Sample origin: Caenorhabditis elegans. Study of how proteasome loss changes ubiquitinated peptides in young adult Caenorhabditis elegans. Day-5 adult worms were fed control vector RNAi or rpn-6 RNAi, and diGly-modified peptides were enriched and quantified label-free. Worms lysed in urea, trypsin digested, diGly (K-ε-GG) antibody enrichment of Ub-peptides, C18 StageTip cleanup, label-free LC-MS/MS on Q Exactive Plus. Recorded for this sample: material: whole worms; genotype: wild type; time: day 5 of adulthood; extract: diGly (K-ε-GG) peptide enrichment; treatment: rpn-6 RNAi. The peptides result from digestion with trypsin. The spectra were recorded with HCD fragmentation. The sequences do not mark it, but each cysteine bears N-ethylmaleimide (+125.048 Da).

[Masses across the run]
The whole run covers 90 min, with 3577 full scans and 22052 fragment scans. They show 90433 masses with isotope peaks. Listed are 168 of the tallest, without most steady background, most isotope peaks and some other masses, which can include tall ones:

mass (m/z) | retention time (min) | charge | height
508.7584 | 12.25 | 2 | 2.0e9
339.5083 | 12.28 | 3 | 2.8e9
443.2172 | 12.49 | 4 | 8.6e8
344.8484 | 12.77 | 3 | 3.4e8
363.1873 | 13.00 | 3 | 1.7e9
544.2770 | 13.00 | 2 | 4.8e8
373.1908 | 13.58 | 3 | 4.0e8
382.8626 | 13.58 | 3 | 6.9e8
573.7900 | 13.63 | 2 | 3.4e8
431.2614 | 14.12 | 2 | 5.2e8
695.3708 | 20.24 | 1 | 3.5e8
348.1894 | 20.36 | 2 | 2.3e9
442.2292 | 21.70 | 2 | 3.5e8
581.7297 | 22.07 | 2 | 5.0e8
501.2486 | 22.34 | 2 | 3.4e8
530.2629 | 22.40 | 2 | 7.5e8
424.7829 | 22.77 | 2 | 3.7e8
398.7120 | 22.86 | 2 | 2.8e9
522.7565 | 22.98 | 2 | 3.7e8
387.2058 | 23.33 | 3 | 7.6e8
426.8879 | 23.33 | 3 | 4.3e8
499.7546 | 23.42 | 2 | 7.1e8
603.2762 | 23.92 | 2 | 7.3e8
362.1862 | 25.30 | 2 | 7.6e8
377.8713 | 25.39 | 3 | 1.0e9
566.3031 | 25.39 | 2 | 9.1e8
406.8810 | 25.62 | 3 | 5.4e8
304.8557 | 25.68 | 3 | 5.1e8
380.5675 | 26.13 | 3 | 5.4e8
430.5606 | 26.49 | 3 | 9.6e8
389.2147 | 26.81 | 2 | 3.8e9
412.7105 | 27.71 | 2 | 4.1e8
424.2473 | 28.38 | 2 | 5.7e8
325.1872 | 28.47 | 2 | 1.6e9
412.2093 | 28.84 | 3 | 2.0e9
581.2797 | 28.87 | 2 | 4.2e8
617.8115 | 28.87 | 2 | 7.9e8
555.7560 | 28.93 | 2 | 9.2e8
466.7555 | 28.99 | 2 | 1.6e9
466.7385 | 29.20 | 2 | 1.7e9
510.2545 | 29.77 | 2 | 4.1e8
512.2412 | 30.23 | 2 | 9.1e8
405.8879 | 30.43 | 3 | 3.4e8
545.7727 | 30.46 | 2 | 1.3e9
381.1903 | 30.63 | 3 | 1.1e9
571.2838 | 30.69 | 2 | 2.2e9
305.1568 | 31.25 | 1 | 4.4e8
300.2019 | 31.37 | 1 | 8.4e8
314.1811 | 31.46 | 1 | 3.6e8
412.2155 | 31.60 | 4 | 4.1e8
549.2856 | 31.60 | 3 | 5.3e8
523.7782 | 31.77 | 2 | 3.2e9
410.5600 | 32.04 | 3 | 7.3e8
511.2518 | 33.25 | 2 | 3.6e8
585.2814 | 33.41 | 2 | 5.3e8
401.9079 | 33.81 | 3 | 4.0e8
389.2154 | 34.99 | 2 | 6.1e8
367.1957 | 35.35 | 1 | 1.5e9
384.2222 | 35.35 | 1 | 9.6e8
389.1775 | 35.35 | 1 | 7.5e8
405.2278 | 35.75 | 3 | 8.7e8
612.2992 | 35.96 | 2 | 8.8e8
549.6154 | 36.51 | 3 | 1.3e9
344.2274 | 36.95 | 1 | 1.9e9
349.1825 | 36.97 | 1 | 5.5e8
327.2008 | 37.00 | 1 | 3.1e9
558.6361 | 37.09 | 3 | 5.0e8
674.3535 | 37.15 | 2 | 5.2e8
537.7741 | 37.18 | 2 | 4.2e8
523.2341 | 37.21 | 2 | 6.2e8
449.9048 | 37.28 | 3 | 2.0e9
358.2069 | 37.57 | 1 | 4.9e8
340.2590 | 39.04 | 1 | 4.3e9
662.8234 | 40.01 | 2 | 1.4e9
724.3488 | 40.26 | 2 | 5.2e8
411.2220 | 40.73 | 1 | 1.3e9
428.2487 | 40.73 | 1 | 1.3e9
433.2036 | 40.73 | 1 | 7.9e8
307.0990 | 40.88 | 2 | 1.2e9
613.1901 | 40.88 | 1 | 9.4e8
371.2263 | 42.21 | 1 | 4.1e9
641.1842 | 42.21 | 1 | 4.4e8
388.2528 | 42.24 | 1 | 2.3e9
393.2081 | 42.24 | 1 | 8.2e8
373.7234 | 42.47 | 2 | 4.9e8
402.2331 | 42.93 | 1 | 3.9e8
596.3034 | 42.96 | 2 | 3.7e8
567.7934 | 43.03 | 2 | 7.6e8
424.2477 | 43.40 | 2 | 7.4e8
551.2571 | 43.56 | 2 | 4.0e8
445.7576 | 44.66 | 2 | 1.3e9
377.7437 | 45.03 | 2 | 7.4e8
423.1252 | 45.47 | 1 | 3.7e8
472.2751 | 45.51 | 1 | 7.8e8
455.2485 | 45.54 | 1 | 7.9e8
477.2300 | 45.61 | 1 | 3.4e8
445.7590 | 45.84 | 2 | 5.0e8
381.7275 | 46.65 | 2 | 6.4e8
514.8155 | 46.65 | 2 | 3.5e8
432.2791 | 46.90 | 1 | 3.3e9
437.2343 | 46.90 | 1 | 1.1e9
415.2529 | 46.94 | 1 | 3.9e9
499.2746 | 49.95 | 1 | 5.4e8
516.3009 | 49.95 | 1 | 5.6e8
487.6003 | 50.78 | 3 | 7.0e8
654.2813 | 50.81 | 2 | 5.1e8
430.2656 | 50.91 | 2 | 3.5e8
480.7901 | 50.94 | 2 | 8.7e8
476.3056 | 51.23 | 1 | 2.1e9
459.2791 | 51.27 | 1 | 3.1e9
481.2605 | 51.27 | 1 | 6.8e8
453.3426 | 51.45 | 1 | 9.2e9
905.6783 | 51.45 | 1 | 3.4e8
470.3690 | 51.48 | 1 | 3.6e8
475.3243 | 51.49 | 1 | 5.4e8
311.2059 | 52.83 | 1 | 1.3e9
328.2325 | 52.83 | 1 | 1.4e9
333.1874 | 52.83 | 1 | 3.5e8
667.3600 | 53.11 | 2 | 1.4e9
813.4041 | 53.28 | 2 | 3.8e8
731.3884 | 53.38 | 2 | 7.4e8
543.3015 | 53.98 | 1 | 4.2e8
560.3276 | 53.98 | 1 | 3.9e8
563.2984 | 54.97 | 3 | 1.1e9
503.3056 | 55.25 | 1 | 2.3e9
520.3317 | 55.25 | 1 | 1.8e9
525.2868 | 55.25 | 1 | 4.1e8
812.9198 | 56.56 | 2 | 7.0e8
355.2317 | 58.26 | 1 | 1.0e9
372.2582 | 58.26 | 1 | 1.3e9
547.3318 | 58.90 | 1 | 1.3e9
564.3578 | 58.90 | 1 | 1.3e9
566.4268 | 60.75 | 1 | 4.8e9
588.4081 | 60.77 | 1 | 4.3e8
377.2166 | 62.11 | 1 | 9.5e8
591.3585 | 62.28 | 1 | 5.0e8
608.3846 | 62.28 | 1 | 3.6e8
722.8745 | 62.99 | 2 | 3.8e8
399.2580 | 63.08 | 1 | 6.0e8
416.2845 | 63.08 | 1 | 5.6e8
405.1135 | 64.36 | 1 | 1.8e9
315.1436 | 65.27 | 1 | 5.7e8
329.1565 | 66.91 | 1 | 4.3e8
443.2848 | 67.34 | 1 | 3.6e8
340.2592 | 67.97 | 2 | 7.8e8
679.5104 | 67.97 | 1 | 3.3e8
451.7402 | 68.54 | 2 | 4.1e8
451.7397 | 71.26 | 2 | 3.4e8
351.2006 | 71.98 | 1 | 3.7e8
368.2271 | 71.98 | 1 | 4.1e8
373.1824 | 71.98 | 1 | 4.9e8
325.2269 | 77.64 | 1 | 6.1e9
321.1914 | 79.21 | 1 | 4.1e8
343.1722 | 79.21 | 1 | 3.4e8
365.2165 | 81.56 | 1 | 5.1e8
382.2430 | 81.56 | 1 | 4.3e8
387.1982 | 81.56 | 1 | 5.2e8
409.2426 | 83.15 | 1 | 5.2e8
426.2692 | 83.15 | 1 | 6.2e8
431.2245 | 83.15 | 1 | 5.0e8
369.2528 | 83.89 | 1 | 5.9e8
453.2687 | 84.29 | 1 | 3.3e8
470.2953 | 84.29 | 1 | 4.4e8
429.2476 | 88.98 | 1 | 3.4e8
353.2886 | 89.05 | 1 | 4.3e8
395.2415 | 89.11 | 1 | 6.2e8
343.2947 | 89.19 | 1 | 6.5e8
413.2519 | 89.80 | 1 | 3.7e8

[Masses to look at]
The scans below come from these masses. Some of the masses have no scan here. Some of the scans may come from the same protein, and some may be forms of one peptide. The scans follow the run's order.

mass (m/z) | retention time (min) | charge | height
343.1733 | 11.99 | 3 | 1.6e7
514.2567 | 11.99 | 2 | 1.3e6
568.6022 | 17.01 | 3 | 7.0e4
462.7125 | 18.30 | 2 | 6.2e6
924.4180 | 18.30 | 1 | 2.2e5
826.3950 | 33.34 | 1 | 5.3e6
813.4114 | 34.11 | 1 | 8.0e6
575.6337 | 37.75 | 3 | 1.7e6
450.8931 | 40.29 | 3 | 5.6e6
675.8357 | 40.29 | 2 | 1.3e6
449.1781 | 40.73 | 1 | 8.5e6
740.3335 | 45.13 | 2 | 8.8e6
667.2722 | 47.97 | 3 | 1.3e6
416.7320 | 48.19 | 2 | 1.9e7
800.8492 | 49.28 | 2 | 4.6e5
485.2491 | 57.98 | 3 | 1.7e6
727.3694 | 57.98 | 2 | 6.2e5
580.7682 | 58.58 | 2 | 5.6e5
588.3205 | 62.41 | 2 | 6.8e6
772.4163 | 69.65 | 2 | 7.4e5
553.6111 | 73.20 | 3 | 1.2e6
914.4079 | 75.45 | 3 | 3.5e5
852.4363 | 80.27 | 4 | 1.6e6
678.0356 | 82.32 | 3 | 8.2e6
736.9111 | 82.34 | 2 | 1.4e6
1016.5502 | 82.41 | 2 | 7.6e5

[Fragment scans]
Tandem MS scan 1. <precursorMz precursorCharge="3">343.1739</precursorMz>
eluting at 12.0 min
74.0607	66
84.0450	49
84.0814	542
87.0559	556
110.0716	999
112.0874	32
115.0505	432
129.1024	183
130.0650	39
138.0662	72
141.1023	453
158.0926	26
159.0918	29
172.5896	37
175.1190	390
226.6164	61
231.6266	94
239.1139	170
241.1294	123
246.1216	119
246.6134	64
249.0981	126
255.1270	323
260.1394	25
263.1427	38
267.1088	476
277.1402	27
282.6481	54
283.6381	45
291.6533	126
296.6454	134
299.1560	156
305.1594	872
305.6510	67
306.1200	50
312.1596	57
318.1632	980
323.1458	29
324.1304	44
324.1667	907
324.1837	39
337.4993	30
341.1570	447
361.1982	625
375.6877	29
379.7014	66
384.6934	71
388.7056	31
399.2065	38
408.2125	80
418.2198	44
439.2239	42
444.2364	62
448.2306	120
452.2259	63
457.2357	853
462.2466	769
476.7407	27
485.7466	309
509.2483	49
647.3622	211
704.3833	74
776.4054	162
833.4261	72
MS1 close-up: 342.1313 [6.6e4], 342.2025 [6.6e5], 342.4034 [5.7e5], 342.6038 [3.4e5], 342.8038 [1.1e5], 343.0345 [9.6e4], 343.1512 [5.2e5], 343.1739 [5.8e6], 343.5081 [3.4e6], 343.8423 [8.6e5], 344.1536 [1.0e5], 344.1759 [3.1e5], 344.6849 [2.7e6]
Putative peptide: HEGK[+114.0429]TWR (0.99)
Explained peaks: immonium T (74.06), immonium E-H2O (84.05), immonium H (110.07), immonium R-NH3 (112.09), y1-NH3 (158.09), immonium W (159.09), y2-NH3++ (172.59), y1 (175.12), y3++ (231.63), a2 (239.11), b2-H2O (249.10), b2 (267.11), b4++ (283.64), b3-H2O (306.12), b3 (324.13), p-NH3+++ (337.50), y2 (361.20), y3-H2O (444.24), y3 (462.25), y4 (704.38)

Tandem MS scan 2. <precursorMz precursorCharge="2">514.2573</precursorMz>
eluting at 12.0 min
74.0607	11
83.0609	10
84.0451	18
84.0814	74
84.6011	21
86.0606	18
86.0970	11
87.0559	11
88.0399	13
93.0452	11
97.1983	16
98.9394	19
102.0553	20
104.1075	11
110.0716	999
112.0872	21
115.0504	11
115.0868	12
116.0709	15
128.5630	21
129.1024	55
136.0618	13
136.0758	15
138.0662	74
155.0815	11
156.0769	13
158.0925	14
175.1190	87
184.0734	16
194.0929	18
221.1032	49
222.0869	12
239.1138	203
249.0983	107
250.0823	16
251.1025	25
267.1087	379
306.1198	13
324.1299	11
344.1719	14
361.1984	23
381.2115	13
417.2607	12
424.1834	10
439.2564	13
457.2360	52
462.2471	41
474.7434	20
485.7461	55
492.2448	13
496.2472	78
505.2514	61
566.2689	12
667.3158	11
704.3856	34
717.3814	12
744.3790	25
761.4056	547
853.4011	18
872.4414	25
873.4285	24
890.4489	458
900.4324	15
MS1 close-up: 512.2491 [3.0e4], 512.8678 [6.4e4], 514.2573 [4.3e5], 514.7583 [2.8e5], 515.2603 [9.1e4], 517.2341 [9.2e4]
The same neutral mass as scan 1, at another charge and at about the same time. The peaks in common include that scan's b2, b3, y1, y2, y3 and y4.
Putative peptide: HEGK[+114.0429]TWR (0.99)
Explained peaks: immonium T (74.06), immonium E-H2O (84.05), immonium E (102.06), immonium H (110.07), immonium R-NH3 (112.09), y1-NH3 (158.09), y1 (175.12), a2 (239.11), b2-H2O (249.10), b2 (267.11), b3-H2O (306.12), b3 (324.13), y2-NH3 (344.17), y2 (361.20), y3 (462.25), p-H2O++ (505.25), b4 (566.27), b5 (667.32), y4 (704.39), y5-NH3 (744.38), y5 (761.41), b6 (853.40), y6-H2O (872.44), y6-NH3 (873.43), y6 (890.45)

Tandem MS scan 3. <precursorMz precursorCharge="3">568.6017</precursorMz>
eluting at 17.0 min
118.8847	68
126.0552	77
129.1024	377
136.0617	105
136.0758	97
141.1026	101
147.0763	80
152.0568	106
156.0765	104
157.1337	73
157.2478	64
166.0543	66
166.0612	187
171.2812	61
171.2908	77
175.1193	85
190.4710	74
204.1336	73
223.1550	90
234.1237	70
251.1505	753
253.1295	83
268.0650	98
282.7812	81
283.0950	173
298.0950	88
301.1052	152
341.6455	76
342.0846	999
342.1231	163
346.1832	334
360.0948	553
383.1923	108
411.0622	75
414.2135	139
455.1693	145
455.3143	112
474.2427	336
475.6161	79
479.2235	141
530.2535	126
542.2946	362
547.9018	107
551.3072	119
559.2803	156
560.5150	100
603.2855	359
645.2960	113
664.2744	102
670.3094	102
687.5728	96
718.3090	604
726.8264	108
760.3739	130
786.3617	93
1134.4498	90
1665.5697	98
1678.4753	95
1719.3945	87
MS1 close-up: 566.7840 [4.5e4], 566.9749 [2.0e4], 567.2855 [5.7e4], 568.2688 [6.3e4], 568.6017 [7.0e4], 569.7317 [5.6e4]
Putative peptide: LHYSGGQK[+114.0429]DEQGNR as its M+1 isotope (0.99)
Explained peaks: immonium Y (136.08), y1 (175.12), a2 (223.16), b2 (251.15), y3 (346.18), b3 (414.21), y4 (474.24), y5 (603.29), y11++ (645.30), b11-H2O++ (670.31), y6 (718.31), y12++ (726.83)

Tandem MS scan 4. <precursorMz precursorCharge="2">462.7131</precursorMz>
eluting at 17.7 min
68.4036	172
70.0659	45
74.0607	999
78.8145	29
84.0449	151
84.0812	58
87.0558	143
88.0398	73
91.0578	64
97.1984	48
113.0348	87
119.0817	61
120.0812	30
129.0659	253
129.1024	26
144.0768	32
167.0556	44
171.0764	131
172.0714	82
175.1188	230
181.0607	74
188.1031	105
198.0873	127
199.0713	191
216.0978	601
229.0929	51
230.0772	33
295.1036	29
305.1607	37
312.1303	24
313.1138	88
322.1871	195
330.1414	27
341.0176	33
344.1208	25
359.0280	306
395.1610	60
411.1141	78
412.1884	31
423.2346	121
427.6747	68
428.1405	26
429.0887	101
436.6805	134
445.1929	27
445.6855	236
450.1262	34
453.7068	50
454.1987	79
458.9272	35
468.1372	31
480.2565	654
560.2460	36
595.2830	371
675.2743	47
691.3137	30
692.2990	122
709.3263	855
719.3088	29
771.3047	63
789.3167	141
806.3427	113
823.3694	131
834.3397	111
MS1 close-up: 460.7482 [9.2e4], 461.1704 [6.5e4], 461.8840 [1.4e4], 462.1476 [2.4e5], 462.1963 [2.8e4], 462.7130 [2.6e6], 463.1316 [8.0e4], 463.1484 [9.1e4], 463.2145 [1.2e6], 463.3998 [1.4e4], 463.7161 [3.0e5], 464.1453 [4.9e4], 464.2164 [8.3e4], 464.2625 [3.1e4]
Putative peptide: TNNDGTFR (0.99)
Explained peaks: a1 (74.06), immonium N (87.06), immonium D (88.04), immonium F (120.08), y1 (175.12), a2 (188.10), b2-H2O (198.09), b2-NH3 (199.07), b2 (216.10), int(NN) (229.09), int(ND) (230.08), y2-NH3 (305.16), b3-H2O (312.13), b3-NH3 (313.11), y2 (322.19), b3 (330.14), int(NND) (344.12), y7++ (412.19), y3 (423.23), b4-NH3 (428.14), p-H2O++ (453.71), p-NH3++ (454.20), y4 (480.26), y5 (595.28), y6-H2O (691.31), y6-NH3 (692.30), y6 (709.33), y7-NH3 (806.34), y7 (823.37)

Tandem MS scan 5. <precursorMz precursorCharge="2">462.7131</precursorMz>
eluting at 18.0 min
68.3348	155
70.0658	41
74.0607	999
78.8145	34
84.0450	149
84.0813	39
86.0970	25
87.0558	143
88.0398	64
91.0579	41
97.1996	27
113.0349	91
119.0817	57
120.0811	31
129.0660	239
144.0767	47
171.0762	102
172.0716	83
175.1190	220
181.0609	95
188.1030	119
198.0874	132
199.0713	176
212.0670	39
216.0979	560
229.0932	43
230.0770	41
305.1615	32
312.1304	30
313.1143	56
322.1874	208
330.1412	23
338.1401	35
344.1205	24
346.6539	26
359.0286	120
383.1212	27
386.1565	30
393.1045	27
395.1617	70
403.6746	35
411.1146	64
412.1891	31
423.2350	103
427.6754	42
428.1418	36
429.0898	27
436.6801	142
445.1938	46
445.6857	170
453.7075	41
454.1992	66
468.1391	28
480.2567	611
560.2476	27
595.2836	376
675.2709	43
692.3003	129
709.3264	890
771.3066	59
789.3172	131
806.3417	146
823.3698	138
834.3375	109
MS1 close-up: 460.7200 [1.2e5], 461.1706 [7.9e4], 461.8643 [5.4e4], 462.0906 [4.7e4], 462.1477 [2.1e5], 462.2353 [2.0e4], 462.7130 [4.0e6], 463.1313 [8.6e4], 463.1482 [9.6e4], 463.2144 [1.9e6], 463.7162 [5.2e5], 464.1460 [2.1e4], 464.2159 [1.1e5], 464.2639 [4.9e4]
Same precursor as scan 4 and at about the same time. Recurring here: that scan's y1, y2, y3, y4, y5, y6, y7 and y7++.
Putative peptide: TNNDGTFR (0.99)
Explained peaks: a1 (74.06), immonium N (87.06), immonium D (88.04), immonium F (120.08), y1 (175.12), a2 (188.10), b2-H2O (198.09), b2-NH3 (199.07), b2 (216.10), int(NN) (229.09), int(ND) (230.08), y2-NH3 (305.16), b3-H2O (312.13), b3-NH3 (313.11), y2 (322.19), b3 (330.14), int(NND) (344.12), y6-NH3++ (346.65), y7-NH3++ (403.67), y7++ (412.19), y3 (423.24), b4-NH3 (428.14), p-H2O++ (453.71), p-NH3++ (454.20), y4 (480.26), y5 (595.28), y6-NH3 (692.30), y6 (709.33), y7-NH3 (806.34), y7 (823.37)

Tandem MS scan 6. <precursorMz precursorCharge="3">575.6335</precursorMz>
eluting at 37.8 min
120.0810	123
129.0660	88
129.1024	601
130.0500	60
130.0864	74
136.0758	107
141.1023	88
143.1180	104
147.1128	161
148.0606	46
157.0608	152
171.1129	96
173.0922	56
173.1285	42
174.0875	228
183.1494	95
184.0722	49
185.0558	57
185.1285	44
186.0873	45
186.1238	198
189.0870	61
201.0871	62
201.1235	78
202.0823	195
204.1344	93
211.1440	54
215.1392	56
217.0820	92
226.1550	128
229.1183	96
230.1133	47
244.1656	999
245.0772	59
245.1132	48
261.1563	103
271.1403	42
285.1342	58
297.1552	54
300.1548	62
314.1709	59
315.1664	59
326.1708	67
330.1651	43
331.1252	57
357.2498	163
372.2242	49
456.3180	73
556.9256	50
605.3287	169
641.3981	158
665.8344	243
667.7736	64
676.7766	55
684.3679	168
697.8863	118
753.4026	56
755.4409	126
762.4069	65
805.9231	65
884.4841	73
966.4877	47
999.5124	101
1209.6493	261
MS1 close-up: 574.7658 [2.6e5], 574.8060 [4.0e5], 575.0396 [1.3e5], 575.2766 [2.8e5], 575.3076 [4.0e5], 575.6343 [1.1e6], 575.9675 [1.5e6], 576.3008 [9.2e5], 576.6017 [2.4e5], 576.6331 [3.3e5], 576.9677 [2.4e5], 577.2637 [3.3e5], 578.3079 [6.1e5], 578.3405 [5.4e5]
Putative peptide: NSEGKPIDENGQVLPK (0.99)
Explained peaks: y1-H2O (129.10), y1-NH3 (130.09), y1 (147.11), a2 (174.09), int(PI-CO) (183.15), b2-H2O (184.07), b2-NH3 (185.06), int(GQ) (186.09), int(GK) (186.12), int(SE-CO) (189.09), int(ID-CO) (201.12), b2 (202.08), int(PI) (211.14), int(SE) (217.08), y2-H2O (226.16), int(ID) (229.12), y2 (244.17), int(DE) (245.08), int(EGK-H2O) (297.16), int(EGK) (315.17), int(PID) (326.17), b3 (331.13), y3 (357.25), y4 (456.32), y11++ (605.33), y6 (641.40), y13++ (697.89), y14-H2O++ (753.40), y7 (755.44), y14++ (762.41), y15++ (805.92), y8 (884.48), y9 (999.51), y11 (1209.65)

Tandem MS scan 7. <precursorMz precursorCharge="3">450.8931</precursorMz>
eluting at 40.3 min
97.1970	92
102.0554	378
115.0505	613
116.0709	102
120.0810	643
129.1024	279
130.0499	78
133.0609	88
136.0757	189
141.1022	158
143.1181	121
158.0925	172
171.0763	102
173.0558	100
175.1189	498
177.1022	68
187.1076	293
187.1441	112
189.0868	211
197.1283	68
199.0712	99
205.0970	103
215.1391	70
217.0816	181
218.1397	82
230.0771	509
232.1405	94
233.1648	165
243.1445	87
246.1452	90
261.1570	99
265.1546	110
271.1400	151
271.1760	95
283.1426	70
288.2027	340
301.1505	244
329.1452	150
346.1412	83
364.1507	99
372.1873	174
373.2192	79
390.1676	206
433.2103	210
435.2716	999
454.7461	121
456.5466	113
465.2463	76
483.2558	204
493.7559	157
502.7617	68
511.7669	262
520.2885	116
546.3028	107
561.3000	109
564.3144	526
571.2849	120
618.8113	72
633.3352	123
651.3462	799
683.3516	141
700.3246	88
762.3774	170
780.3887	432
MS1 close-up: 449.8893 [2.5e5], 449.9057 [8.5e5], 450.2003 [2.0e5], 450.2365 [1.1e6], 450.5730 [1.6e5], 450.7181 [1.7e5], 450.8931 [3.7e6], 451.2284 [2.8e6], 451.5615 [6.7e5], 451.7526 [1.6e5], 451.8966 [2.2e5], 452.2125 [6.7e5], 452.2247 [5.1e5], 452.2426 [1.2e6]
Putative peptide: GGDVK[+114.0429]ESEFLR (0.99)
Explained peaks: immonium E (102.06), b2 (115.05), immonium F (120.08), y1-NH3 (158.09), int(GD) (173.06), y1 (175.12), int(ES-CO) (189.09), int(ES-H2O) (199.07), int(ES) (217.08), y3++ (218.14), b3 (230.08), y2-NH3 (271.18), y2 (288.20), a4 (301.15), b4 (329.15), int(SEF-H2O) (346.14), int(SEF) (364.15), int(K[+114.0429]E) (372.19), y3 (435.27), y7-H2O++ (502.76), y7++ (511.77), y4-H2O (546.30), y8++ (561.30), y4 (564.31), b5 (571.28), y9++ (618.81), y5-H2O (633.34), y5 (651.35), b6 (700.32), y6-H2O (762.38), y6 (780.39)

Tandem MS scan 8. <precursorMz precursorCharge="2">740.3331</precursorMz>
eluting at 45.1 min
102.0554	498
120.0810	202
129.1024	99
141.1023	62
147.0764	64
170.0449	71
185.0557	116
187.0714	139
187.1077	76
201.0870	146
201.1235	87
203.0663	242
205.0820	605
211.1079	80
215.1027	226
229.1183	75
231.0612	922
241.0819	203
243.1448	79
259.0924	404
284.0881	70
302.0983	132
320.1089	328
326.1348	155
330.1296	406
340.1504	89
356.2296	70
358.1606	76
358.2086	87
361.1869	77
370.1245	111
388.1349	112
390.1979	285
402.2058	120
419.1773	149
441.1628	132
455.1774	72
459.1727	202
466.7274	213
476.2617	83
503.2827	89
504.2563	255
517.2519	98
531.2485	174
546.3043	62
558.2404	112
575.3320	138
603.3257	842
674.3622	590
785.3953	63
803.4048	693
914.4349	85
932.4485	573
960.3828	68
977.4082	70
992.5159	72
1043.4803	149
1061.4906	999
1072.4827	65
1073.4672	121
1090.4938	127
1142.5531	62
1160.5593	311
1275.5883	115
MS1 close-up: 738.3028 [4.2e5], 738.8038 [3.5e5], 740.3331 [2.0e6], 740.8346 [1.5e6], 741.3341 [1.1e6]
Putative peptide: K[+114.0429]GGFVAEEEVDDA (0.99)
Explained peaks: immonium E (102.06), immonium F (120.08), y2-H2O (187.07), int(VD-CO) (187.11), int(AE) (201.09), int(EV-CO) (201.12), int(DD-CO) (203.07), y2 (205.08), int(EV-H2O) (211.11), int(VD) (215.10), int(EV) (229.12), int(DD) (231.06), int(EE-H2O) (241.08), int(EE) (259.09), y3-H2O (302.10), y3 (320.11), int(AEE) (330.13), int(EEV-H2O) (340.15), int(EEV) (358.16), int(GGFV) (361.19), int(EEE-H2O) (370.12), int(EEE) (388.13), b7++ (402.21), y4 (419.18), int(AEEE) (459.17), b8++ (466.73), a4 (476.26), b4 (504.26), b9++ (531.25), a5 (575.33), b5 (603.33), b6 (674.36), b7-H2O (785.40), b7 (803.40), b8-H2O (914.43), b8 (932.45), b9-H2O (1043.48), b9 (1061.49), b10-H2O (1142.55), b10 (1160.56), b11 (1275.59)

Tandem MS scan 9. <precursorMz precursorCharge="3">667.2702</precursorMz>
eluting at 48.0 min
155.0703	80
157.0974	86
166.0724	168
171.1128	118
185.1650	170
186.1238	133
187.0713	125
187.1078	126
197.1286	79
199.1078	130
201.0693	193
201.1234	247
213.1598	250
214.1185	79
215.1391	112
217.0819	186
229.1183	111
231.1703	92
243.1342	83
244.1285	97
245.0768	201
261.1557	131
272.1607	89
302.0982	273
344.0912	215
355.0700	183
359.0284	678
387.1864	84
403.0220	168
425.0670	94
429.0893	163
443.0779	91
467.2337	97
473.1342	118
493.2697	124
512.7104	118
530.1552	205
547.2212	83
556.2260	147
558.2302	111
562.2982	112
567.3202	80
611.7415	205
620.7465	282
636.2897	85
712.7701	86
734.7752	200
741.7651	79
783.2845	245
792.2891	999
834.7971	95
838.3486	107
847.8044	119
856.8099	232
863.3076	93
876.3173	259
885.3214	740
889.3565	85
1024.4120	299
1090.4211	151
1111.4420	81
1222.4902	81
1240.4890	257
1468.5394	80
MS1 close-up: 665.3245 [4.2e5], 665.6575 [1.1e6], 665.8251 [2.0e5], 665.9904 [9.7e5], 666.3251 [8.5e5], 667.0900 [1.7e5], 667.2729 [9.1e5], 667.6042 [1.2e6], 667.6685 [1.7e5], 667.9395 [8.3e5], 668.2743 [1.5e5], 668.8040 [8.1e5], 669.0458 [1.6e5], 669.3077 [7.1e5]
Putative peptide: TPYHHSDGESECDEGVL (0.99)
Explained peaks: int(GV) (157.10), a2 (171.11), int(GE) (187.07), b2 (199.11), y2-H2O (213.16), int(ES) (217.08), y2 (231.17), int(DE) (245.08), int(DGE) (302.10), int(CD) (344.09), int(ECD) (473.13), b9++ (512.71), int(CDEG) (530.16), b10-H2O++ (547.22), b10++ (556.23), b11-H2O++ (611.74), b11++ (620.75), b5 (636.29), b12++ (734.78), b13-H2O++ (783.28), b13++ (792.29), b7 (838.35), b14-H2O++ (847.80), b14++ (856.81), b15-H2O++ (876.32), b15++ (885.32), y7 (889.36), b9 (1024.41), b10 (1111.44), b11 (1240.49), b12 (1468.54)

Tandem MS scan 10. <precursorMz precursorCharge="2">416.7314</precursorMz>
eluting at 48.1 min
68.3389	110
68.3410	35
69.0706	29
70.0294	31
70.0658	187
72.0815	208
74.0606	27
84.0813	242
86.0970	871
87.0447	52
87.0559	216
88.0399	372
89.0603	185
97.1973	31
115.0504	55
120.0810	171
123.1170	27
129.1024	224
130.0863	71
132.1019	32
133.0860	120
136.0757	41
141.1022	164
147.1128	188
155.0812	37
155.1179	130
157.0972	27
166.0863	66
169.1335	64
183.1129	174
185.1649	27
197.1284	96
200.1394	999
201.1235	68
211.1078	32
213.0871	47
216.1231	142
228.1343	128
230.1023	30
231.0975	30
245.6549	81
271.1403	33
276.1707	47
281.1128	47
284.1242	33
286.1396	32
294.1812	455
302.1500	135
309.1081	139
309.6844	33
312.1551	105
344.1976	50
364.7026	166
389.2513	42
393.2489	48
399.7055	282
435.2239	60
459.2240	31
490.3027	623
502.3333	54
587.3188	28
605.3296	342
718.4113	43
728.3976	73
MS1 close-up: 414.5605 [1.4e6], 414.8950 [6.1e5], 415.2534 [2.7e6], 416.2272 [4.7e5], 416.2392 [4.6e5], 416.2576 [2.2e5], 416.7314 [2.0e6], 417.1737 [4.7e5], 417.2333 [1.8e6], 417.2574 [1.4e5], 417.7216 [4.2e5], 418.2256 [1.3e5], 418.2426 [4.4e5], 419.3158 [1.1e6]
Putative peptide: NIDPVFK (0.99)
Explained peaks: immonium P (70.07), immonium V (72.08), immonium K-NH3 (84.08), immonium L/I (86.10), a1 (87.06), immonium D (88.04), immonium F (120.08), y1-H2O (129.10), y1-NH3 (130.09), y1 (147.11), int(PV-CO) (169.13), int(PV) (197.13), a2 (200.14), b2-NH3 (211.11), int(DP) (213.09), b2 (228.13), y4++ (245.65), y2-H2O (276.17), y2 (294.18), int(DPV) (312.16), int(PVF) (344.20), y3 (393.25), int(DPVF) (459.22), y4 (490.30), y5-H2O (587.32), y5 (605.33), y6 (718.41)

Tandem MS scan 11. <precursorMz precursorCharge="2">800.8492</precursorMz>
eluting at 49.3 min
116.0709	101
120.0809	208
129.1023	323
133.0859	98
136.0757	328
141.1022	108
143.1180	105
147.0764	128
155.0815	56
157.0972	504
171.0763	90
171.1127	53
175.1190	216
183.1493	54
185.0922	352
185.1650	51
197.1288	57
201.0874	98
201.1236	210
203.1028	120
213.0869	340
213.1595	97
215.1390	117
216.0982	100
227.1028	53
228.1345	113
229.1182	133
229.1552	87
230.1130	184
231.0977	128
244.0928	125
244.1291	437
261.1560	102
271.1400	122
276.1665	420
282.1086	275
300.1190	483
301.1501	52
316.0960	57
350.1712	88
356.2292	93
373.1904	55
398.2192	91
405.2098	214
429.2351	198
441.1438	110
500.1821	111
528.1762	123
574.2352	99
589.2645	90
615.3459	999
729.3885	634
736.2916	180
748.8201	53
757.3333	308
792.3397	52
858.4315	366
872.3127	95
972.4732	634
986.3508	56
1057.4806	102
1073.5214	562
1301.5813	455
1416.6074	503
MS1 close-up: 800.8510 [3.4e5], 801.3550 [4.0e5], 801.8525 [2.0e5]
Putative peptide: SPDCTNENPLETR (0.99)
Explained peaks: a2 (157.10), y1 (175.12), b2 (185.09), int(ET-CO) (203.10), int(PD) (213.09), int(TN) (216.10), int(ET) (231.10), int(NE) (244.09), y2 (276.17), b3-H2O (282.11), b3 (300.12), y3 (405.21), int(PDC) (441.14), a4 (500.18), b4 (528.18), y5 (615.35), y6 (729.39), y12-NH3++ (748.82), y12++ (757.33), p-NH3++ (792.34), y7 (858.43), b7 (872.31), y8 (972.47), b8 (986.35), y9 (1073.52), y10 (1301.58), y11 (1416.61)

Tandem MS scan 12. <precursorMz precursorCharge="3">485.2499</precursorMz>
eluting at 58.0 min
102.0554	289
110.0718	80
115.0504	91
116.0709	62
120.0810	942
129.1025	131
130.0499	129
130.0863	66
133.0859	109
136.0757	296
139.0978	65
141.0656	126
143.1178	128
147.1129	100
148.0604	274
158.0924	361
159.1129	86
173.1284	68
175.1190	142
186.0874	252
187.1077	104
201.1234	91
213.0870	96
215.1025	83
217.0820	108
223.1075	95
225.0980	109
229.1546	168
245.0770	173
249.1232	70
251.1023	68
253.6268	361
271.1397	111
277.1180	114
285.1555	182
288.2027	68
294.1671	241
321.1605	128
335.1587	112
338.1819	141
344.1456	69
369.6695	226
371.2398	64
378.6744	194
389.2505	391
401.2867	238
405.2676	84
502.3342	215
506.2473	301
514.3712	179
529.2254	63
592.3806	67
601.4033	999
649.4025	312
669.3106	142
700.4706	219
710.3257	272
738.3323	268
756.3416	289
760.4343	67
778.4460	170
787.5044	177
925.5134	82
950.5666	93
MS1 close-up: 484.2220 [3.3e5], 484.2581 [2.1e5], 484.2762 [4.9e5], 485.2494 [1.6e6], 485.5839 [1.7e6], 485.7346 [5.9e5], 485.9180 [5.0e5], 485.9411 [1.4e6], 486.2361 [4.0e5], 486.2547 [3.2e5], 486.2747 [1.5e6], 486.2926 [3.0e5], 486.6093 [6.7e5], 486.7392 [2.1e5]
Putative peptide: NAVDEFEFIK[+114.0429]K (0.99)
Explained peaks: immonium E (102.06), immonium F (120.08), y1-H2O (129.10), y1-NH3 (130.09), y1 (147.11), a2 (158.09), b2 (186.09), b3 (285.16), int(VDE) (344.15), y2-H2O (371.24), y2 (389.25), y3 (502.33), b5 (529.23), y4 (649.40), y5-H2O (760.43), y5 (778.45), y6 (925.51)

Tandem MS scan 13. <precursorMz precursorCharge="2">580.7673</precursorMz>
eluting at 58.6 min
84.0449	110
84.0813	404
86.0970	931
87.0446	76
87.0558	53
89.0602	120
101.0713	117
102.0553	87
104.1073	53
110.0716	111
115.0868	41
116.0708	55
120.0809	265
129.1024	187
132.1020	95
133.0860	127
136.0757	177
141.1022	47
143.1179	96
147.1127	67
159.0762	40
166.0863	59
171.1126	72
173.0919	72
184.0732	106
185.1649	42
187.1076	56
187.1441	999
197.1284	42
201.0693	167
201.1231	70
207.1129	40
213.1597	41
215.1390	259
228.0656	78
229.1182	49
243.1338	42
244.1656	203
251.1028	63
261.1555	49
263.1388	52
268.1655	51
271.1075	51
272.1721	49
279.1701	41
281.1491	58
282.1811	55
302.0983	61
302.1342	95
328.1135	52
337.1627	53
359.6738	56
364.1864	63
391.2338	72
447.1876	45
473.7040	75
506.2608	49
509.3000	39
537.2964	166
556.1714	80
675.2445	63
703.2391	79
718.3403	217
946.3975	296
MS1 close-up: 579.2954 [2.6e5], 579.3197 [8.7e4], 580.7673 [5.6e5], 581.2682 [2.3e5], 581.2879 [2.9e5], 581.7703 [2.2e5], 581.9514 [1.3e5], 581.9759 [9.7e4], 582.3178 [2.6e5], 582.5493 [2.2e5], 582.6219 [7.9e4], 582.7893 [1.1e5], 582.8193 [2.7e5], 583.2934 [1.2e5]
Putative peptide: TICPDDFPK (0.99)
Explained peaks: immonium K-NH3 (84.08), immonium L/I (86.10), immonium F (120.08), y1-H2O (129.10), y1 (147.11), a2 (187.14), b2-H2O (197.13), b2 (215.14), y2 (244.17), int(PDD) (328.11), y6++ (359.67), y3 (391.23), y7++ (473.70), y4 (506.26), int(CPDD) (556.17), y6 (718.34), y7 (946.40)

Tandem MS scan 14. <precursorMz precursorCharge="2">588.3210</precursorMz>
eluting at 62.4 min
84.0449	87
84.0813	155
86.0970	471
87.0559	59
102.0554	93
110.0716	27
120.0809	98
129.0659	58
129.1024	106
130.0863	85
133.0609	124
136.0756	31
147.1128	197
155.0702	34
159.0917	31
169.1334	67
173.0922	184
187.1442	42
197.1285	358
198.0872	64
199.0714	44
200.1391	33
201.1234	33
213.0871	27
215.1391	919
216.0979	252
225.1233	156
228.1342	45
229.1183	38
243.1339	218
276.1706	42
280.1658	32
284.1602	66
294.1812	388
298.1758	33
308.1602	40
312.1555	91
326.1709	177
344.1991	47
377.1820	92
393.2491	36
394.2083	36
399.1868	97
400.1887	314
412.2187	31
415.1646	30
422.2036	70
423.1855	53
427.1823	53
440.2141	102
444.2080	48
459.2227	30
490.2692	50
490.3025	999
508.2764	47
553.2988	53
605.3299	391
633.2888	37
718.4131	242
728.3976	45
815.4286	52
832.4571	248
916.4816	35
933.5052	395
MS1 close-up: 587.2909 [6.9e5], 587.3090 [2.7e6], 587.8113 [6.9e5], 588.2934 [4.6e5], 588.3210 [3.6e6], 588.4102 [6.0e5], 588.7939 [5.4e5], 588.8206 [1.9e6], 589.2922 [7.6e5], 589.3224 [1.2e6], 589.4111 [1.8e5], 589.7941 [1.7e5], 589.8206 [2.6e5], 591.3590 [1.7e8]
Relative to scan 10, the neutral mass is about 343.18 Da heavier. Shared peaks include scan 10's y1, y2, y3, y4, y5 and y6.
Putative peptide: ELTNIDPVFK (0.99)
Explained peaks: immonium E-H2O (84.04), immonium K-NH3 (84.08), immonium L/I (86.10), immonium N (87.06), a1 (102.06), immonium F (120.08), y1-H2O (129.10), y1-NH3 (130.09), y1 (147.11), int(PV-CO) (169.13), int(PV) (197.13), int(TN-H2O) (198.09), int(NI-CO) (200.14), int(ID-CO) (201.12), int(DP) (213.09), a2 (215.14), int(TN) (216.10), b2-H2O (225.12), int(NI) (228.13), int(ID) (229.12), b2 (243.13), y2-H2O (276.17), y2 (294.18), int(DPV) (312.16), b3-H2O (326.17), int(PVF) (344.20), y3 (393.25), b4-H2O (440.21), int(TNID) (444.21), int(DPVF) (459.22), y4 (490.30), b5-H2O (553.30), y5 (605.33), y6 (718.41), y7-NH3 (815.43), y7 (832.46), y8-NH3 (916.48), y8 (933.51)

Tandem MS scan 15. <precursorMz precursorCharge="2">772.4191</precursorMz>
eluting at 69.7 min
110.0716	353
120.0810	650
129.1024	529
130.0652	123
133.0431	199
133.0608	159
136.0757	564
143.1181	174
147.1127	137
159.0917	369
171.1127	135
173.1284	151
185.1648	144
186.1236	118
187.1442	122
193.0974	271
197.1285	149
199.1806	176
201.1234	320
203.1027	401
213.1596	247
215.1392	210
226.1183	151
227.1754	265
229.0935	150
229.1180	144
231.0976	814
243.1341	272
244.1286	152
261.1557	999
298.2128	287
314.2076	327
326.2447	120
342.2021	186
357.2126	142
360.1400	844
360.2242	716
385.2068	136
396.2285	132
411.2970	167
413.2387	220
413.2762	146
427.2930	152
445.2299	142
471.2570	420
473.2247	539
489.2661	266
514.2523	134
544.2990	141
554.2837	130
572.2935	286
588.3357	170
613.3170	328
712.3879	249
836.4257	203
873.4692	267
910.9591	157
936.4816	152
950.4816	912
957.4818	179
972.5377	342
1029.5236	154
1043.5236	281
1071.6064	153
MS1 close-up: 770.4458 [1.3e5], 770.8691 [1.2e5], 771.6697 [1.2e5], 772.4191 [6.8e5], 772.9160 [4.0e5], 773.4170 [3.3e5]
Putative peptide: TEELVVGDIVEVKGG (0.90)
Explained peaks: y2 (133.06), a2 (203.10), b2 (231.10), y3-NH3 (244.13), y3 (261.16), int(ELV) (342.20), int(EVK) (357.21), b3 (360.14), y4 (360.22), int(VGDI) (385.21), a4 (445.23), y5-H2O (471.26), b4 (473.22), y5 (489.27), a5 (544.30), b5-H2O (554.28), b5 (572.29), y6 (588.34), y9 (873.47), y10 (972.54), y11 (1071.61)

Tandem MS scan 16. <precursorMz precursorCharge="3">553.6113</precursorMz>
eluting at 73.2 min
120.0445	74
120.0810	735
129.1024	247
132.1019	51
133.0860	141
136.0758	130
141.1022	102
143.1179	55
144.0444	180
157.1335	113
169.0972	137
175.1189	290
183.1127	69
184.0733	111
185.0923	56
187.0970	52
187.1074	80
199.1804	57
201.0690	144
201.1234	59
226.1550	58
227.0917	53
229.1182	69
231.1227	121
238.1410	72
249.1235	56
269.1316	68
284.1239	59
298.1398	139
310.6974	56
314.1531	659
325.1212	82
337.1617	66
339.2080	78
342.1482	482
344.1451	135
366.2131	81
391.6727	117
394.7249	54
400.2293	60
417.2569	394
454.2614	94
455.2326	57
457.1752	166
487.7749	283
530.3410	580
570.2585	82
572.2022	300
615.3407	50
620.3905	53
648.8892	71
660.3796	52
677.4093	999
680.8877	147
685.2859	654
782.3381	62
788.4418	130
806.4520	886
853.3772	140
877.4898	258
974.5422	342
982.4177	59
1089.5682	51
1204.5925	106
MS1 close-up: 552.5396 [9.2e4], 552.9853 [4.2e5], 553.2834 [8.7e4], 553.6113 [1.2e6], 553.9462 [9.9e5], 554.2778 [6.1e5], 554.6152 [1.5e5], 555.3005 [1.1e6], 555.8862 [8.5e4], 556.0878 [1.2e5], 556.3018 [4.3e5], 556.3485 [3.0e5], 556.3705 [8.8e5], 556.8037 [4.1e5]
Putative peptide: ICLDDPAEFLK[+114.0429]R (0.99)
Explained peaks: immonium F (120.08), int(PA-CO) (141.10), int(PA) (169.10), y1 (175.12), int(LD-CO) (201.12), int(LD) (229.12), int(DPA) (284.12), int(PAE) (298.14), a2 (314.15), y4++ (339.21), b2 (342.15), int(LDD) (344.15), y5-H2O++ (394.72), y2-NH3 (400.23), y2 (417.26), b3 (455.23), int(CLD) (457.18), y7++ (487.77), y3 (530.34), b4 (570.26), int(CLDD) (572.20), y4-NH3 (660.38), y4 (677.41), b5 (685.29), b6 (782.34), y5-H2O (788.44), y5 (806.45), b7 (853.38), y6 (877.49), y7 (974.54), b8 (982.42), y8 (1089.57), y9 (1204.59)

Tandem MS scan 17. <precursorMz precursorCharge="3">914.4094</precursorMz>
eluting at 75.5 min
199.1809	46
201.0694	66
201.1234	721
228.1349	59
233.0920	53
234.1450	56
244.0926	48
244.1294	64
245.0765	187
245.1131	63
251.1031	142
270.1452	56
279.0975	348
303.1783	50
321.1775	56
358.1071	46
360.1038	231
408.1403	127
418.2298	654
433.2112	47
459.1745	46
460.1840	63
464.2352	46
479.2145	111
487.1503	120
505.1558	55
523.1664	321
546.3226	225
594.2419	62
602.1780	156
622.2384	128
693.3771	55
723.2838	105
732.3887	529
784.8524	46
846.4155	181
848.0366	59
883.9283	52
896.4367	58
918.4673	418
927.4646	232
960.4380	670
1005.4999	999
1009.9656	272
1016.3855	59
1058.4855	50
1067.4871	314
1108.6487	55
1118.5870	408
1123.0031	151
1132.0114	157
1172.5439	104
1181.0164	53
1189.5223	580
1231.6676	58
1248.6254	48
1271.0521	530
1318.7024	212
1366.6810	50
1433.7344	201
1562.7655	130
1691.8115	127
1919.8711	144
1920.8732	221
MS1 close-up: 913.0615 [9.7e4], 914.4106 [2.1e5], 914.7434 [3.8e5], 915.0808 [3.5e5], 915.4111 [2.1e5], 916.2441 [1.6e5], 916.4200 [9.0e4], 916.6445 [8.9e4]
Putative peptide: SLYDEDVCEEDSLISWGEKPSSK (0.99)
Explained peaks: b2 (201.12), y2 (234.15), int(DE) (245.08), int(YD-CO) (251.10), int(YD) (279.10), y3 (321.18), int(CE) (358.11), int(DED) (360.10), int(YDE) (408.14), y4 (418.23), int(DEDV) (459.17), int(SWGE) (460.18), b4 (479.21), int(CEE) (487.15), int(YDED) (523.17), y5 (546.32), int(CEED) (602.18), b6 (723.28), y7 (732.39), y15++ (846.42), y8 (918.47), y16++ (960.44), y9 (1005.50), y17++ (1009.97), y18-H2O++ (1058.49), y18++ (1067.49), y10 (1118.59), y19-H2O++ (1123.00), y19++ (1132.01), y20-NH3++ (1181.02), y20++ (1189.52), y11 (1231.67), y21++ (1271.05), y12 (1318.70), y13 (1433.73), y14 (1562.77), y15 (1691.81), y16 (1919.87), y16 iso1 (1920.87)

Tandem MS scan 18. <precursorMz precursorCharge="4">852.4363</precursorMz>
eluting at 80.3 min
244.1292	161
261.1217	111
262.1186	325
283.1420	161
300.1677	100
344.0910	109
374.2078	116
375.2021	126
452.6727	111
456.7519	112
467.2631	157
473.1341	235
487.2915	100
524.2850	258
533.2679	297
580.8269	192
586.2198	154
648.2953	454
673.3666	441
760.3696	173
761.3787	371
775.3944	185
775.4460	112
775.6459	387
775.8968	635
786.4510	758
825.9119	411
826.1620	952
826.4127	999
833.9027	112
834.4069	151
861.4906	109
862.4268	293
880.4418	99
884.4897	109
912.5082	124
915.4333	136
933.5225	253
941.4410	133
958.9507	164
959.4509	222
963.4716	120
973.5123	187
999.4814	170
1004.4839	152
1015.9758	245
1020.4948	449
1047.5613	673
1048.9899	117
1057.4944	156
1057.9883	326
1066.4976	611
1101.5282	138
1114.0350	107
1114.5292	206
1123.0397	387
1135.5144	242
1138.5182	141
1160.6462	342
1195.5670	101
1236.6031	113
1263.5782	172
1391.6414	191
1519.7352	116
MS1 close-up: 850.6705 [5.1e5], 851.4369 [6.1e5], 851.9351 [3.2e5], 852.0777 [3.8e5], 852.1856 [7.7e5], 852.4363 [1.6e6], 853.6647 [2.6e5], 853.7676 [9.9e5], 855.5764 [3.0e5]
Putative peptide: NGKPYLIFNIITNSYFKQQDGTTLDQTER as its M+2 isotope (0.99)
Explained peaks: int(PY) (261.12), int(FN) (262.12), b3-NH3 (283.14), b3 (300.17), int(PYL) (374.21), int(IFN) (375.20), b8++ (467.26), int(PYLI) (487.29), b9++ (524.29), y4 (533.27), b10++ (580.83), y5 (648.30), b6 (673.37), y13++ (760.37), y6 (761.38), b7 (786.45), y14++ (833.90), y14++ iso1 (834.41), y7 (862.43), y15++ (915.43), b8 (933.52), y16++ (958.95), y16++ iso1 (959.45), y8 (963.47), y17++ (1015.98), y9 (1020.49), b9 (1047.56), y18-H2O++ (1057.49), y18-NH3++ (1057.99), y18++ (1066.50), y19-H2O++ (1114.04), y19-NH3++ (1114.53), y19++ (1123.04), y10 (1135.51), b10 (1160.65), y21++ (1236.60), y11 (1263.58), y12 (1391.64), y13 (1519.74)

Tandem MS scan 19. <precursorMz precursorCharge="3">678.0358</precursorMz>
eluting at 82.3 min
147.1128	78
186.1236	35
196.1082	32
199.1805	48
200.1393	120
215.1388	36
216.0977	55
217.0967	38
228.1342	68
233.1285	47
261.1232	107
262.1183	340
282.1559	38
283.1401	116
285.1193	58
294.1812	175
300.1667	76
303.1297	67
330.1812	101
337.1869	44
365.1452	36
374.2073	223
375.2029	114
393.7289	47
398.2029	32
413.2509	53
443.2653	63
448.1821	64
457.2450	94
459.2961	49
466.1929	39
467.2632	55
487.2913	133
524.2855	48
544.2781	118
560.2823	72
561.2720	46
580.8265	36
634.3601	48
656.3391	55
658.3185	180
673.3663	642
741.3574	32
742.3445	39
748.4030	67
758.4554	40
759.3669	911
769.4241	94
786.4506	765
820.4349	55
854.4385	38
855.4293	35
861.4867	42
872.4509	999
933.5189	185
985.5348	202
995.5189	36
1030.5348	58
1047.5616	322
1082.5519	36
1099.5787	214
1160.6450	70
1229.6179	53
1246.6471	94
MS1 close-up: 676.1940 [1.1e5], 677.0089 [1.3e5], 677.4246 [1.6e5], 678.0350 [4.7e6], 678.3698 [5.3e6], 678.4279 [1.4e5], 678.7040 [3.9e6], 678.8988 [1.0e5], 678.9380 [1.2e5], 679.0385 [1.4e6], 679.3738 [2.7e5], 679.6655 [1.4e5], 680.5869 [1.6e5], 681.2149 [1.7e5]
Putative peptide: NGKPYLIFNIITNSYFK (0.99)
Explained peaks: y1 (147.11), int(GK) (186.12), int(NI-CO) (200.14), int(IT) (215.14), int(TN) (216.10), int(NI) (228.13), int(PY-CO) (233.13), int(PY) (261.12), int(FN) (262.12), b3-H2O (282.16), b3-NH3 (283.14), int(TNS-H2O) (285.12), y2 (294.18), b3 (300.17), int(TNS) (303.13), b6++ (337.19), int(NSY) (365.15), int(PYL) (374.21), int(IFN) (375.20), b7++ (393.73), y3 (457.25), int(TNSY) (466.19), b8++ (467.26), int(PYLI) (487.29), b9++ (524.29), y4 (544.28), b5 (560.28), b10++ (580.83), int(PYLIF) (634.36), b6-NH3 (656.34), y5 (658.32), b6 (673.37), y6-H2O (741.36), y6-NH3 (742.34), int(PYLIFN) (748.40), a7 (758.46), y6 (759.37), b7-NH3 (769.42), b7 (786.45), y7-H2O (854.44), y7-NH3 (855.43), y7 (872.45), b8 (933.52), y8 (985.53), b9-NH3 (1030.53), b9 (1047.56), y9-NH3 (1082.55), y9 (1099.58), b10 (1160.65), y10-NH3 (1229.62), y10 (1246.65)

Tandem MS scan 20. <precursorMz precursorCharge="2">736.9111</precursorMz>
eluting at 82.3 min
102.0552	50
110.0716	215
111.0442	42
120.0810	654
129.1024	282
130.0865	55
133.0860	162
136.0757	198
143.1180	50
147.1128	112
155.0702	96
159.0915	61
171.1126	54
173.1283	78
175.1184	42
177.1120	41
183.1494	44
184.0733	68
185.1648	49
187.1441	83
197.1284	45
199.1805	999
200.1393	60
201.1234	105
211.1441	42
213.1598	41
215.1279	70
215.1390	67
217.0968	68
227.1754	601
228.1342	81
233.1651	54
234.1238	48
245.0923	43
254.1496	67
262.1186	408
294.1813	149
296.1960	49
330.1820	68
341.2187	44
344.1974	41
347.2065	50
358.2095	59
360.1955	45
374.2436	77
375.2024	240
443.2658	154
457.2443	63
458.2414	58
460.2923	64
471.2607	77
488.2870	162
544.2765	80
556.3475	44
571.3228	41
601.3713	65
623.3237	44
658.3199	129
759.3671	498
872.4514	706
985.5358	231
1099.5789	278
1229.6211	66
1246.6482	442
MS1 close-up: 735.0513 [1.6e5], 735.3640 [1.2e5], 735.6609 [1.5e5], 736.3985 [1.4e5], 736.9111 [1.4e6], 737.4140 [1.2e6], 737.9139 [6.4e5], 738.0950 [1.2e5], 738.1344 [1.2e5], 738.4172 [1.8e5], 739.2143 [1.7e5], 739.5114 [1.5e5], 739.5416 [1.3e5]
Relative to scan 19, the neutral mass is about 559.28 Da lighter. Shared peaks include scan 19's y3, y4, y5, y6, y7, y8, y9 and y10. Shifted by that mass: scan 19's b7 to 227.18 (b2 here), b8 to 374.24 (b3 here), b9 to 488.29 (b4 here), b10 to 601.37 (b5 here).
Putative peptide: LIFNIITNSYFK (0.99)
Explained peaks: immonium F (120.08), y1-H2O (129.10), y1-NH3 (130.09), immonium Y (136.08), y1 (147.11), int(IT-CO) (187.14), int(IT-H2O) (197.13), a2 (199.18), int(NI-CO) (200.14), int(IT) (215.14), b2 (227.18), int(NI) (228.13), int(FN-CO) (234.12), int(FN) (262.12), y2 (294.18), int(NII) (341.22), b3 (374.24), int(IFN) (375.20), y3 (457.24), a4 (460.29), b4-NH3 (471.26), b4 (488.29), y4 (544.28), b5 (601.37), y5 (658.32), y6 (759.37), y7 (872.45), y8 (985.54), y9 (1099.58), y10-NH3 (1229.62), y10 (1246.65)

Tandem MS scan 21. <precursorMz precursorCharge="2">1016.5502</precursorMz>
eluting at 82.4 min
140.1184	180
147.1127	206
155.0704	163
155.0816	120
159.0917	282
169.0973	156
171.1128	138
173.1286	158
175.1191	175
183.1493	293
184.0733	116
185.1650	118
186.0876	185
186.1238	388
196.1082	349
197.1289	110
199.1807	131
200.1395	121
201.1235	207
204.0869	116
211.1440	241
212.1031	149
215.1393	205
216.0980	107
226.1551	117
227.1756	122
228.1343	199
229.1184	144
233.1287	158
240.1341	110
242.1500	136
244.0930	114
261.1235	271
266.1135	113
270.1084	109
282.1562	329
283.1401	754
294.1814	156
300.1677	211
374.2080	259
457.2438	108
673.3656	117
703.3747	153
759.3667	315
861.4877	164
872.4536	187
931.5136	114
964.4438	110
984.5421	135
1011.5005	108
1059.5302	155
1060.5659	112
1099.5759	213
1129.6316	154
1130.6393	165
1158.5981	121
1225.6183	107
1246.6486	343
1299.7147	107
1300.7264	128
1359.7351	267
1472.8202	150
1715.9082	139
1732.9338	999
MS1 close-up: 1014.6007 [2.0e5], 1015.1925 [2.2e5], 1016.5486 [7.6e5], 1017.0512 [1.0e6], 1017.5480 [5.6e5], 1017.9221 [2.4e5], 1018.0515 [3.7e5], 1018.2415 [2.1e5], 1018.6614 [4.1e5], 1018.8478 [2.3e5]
Same neutral mass as scan 19, in a different charge state and at about the same time. Shared peaks include that scan's b6, y1, y2, y3, y6, y7, y9 and y10.
Putative peptide: NGKPYLIFNIITNSYFK (0.99)
Explained peaks: y1 (147.11), b3-H2O (282.16), b3-NH3 (283.14), y2 (294.18), b3 (300.17), int(PYL) (374.21), y3 (457.24), b6 (673.37), y6 (759.37), y7 (872.45), y9 (1099.58), y10 (1246.65), y11 (1359.74), y12 (1472.82), y14-NH3 (1715.91), y14 (1732.93)

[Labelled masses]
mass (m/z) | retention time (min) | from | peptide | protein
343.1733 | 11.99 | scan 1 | HEGK[+114.0429]TWR | tars-1
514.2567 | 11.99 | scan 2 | HEGK[+114.0429]TWR | tars-1
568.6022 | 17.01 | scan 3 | LHYSGGQK[+114.0429]DEQGNR as its M+1 isotope | mtss-1
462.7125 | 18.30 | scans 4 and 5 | TNNDGTFR | ttr-51
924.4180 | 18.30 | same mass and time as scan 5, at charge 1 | TNNDGTFR | ttr-51
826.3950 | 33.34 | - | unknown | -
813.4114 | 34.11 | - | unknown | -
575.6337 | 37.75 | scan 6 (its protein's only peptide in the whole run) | NSEGKPIDENGQVLPK | dig-1 (rests on one peptide)
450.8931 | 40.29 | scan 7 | GGDVK[+114.0429]ESEFLR | C37C3.2
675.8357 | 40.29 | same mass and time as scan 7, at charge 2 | GGDVK[+114.0429]ESEFLR | C37C3.2
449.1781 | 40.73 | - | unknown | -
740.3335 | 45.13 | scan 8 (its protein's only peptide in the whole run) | K[+114.0429]GGFVAEEEVDDA | PHB domain-containing protein (Q22065) (rests on one peptide)
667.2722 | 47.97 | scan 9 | TPYHHSDGESECDEGVL | szy-2
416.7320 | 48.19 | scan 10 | NIDPVFK | ttr-51
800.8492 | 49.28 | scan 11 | SPDCTNENPLETR | eat-6
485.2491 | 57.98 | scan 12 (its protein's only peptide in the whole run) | NAVDEFEFIK[+114.0429]K | rnr-2 (rests on one peptide)
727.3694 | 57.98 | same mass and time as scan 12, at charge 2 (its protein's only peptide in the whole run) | NAVDEFEFIK[+114.0429]K | rnr-2 (rests on one peptide)
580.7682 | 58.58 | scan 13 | TICPDDFPK | tars-1
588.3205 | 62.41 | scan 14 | ELTNIDPVFK | ttr-51
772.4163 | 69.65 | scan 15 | TEELVVGDIVEVKGG | eat-6
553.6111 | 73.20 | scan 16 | ICLDDPAEFLK[+114.0429]R | szy-2
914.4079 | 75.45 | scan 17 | SLYDEDVCEEDSLISWGEKPSSK | C37C3.2
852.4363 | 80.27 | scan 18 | NGKPYLIFNIITNSYFKQQDGTTLDQTER as its M+2 isotope | mtss-1
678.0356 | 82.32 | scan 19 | NGKPYLIFNIITNSYFK | mtss-1
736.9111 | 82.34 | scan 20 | LIFNIITNSYFK | mtss-1
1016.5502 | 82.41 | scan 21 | NGKPYLIFNIITNSYFK | mtss-1

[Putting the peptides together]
- Scans 1, 2 and 13: 2 peptides of Threonine--tRNA ligase, cytoplasmic (tars-1, P52709). These scans cover residues 92-98 and 192-200 of its 725 residues.
- Scans 3, 18, 19, 20 and 21: 4 peptides of Single-stranded DNA-binding protein, mitochondrial (mtss-1, P34496). These scans cover residues 74-102 and 131-144 of its 170 residues.
- Scans 4, 5, 10 and 14: 3 peptides of Transthyretin-like family protein (ttr-51, O62289). These scans cover residues 61-68 and 75-84 of its 138 residues.
- Scans 7 and 17: 2 peptides of Eukaryotic translation initiation factor 5 (C37C3.2, Q22918). These scans cover residues 326-348 and 387-397 of its 436 residues.
- Scans 9 and 16: 2 peptides of Protein phosphatase inhibitor 2 (szy-2, Q9N537). These scans cover residues 19-30 and 80-96 of its 193 residues.
- Scans 11 and 15: 2 peptides of Sodium/potassium-transporting ATPase subunit alpha (eat-6, Q27461). These scans cover residues 160-174 and 206-218 of its 996 residues.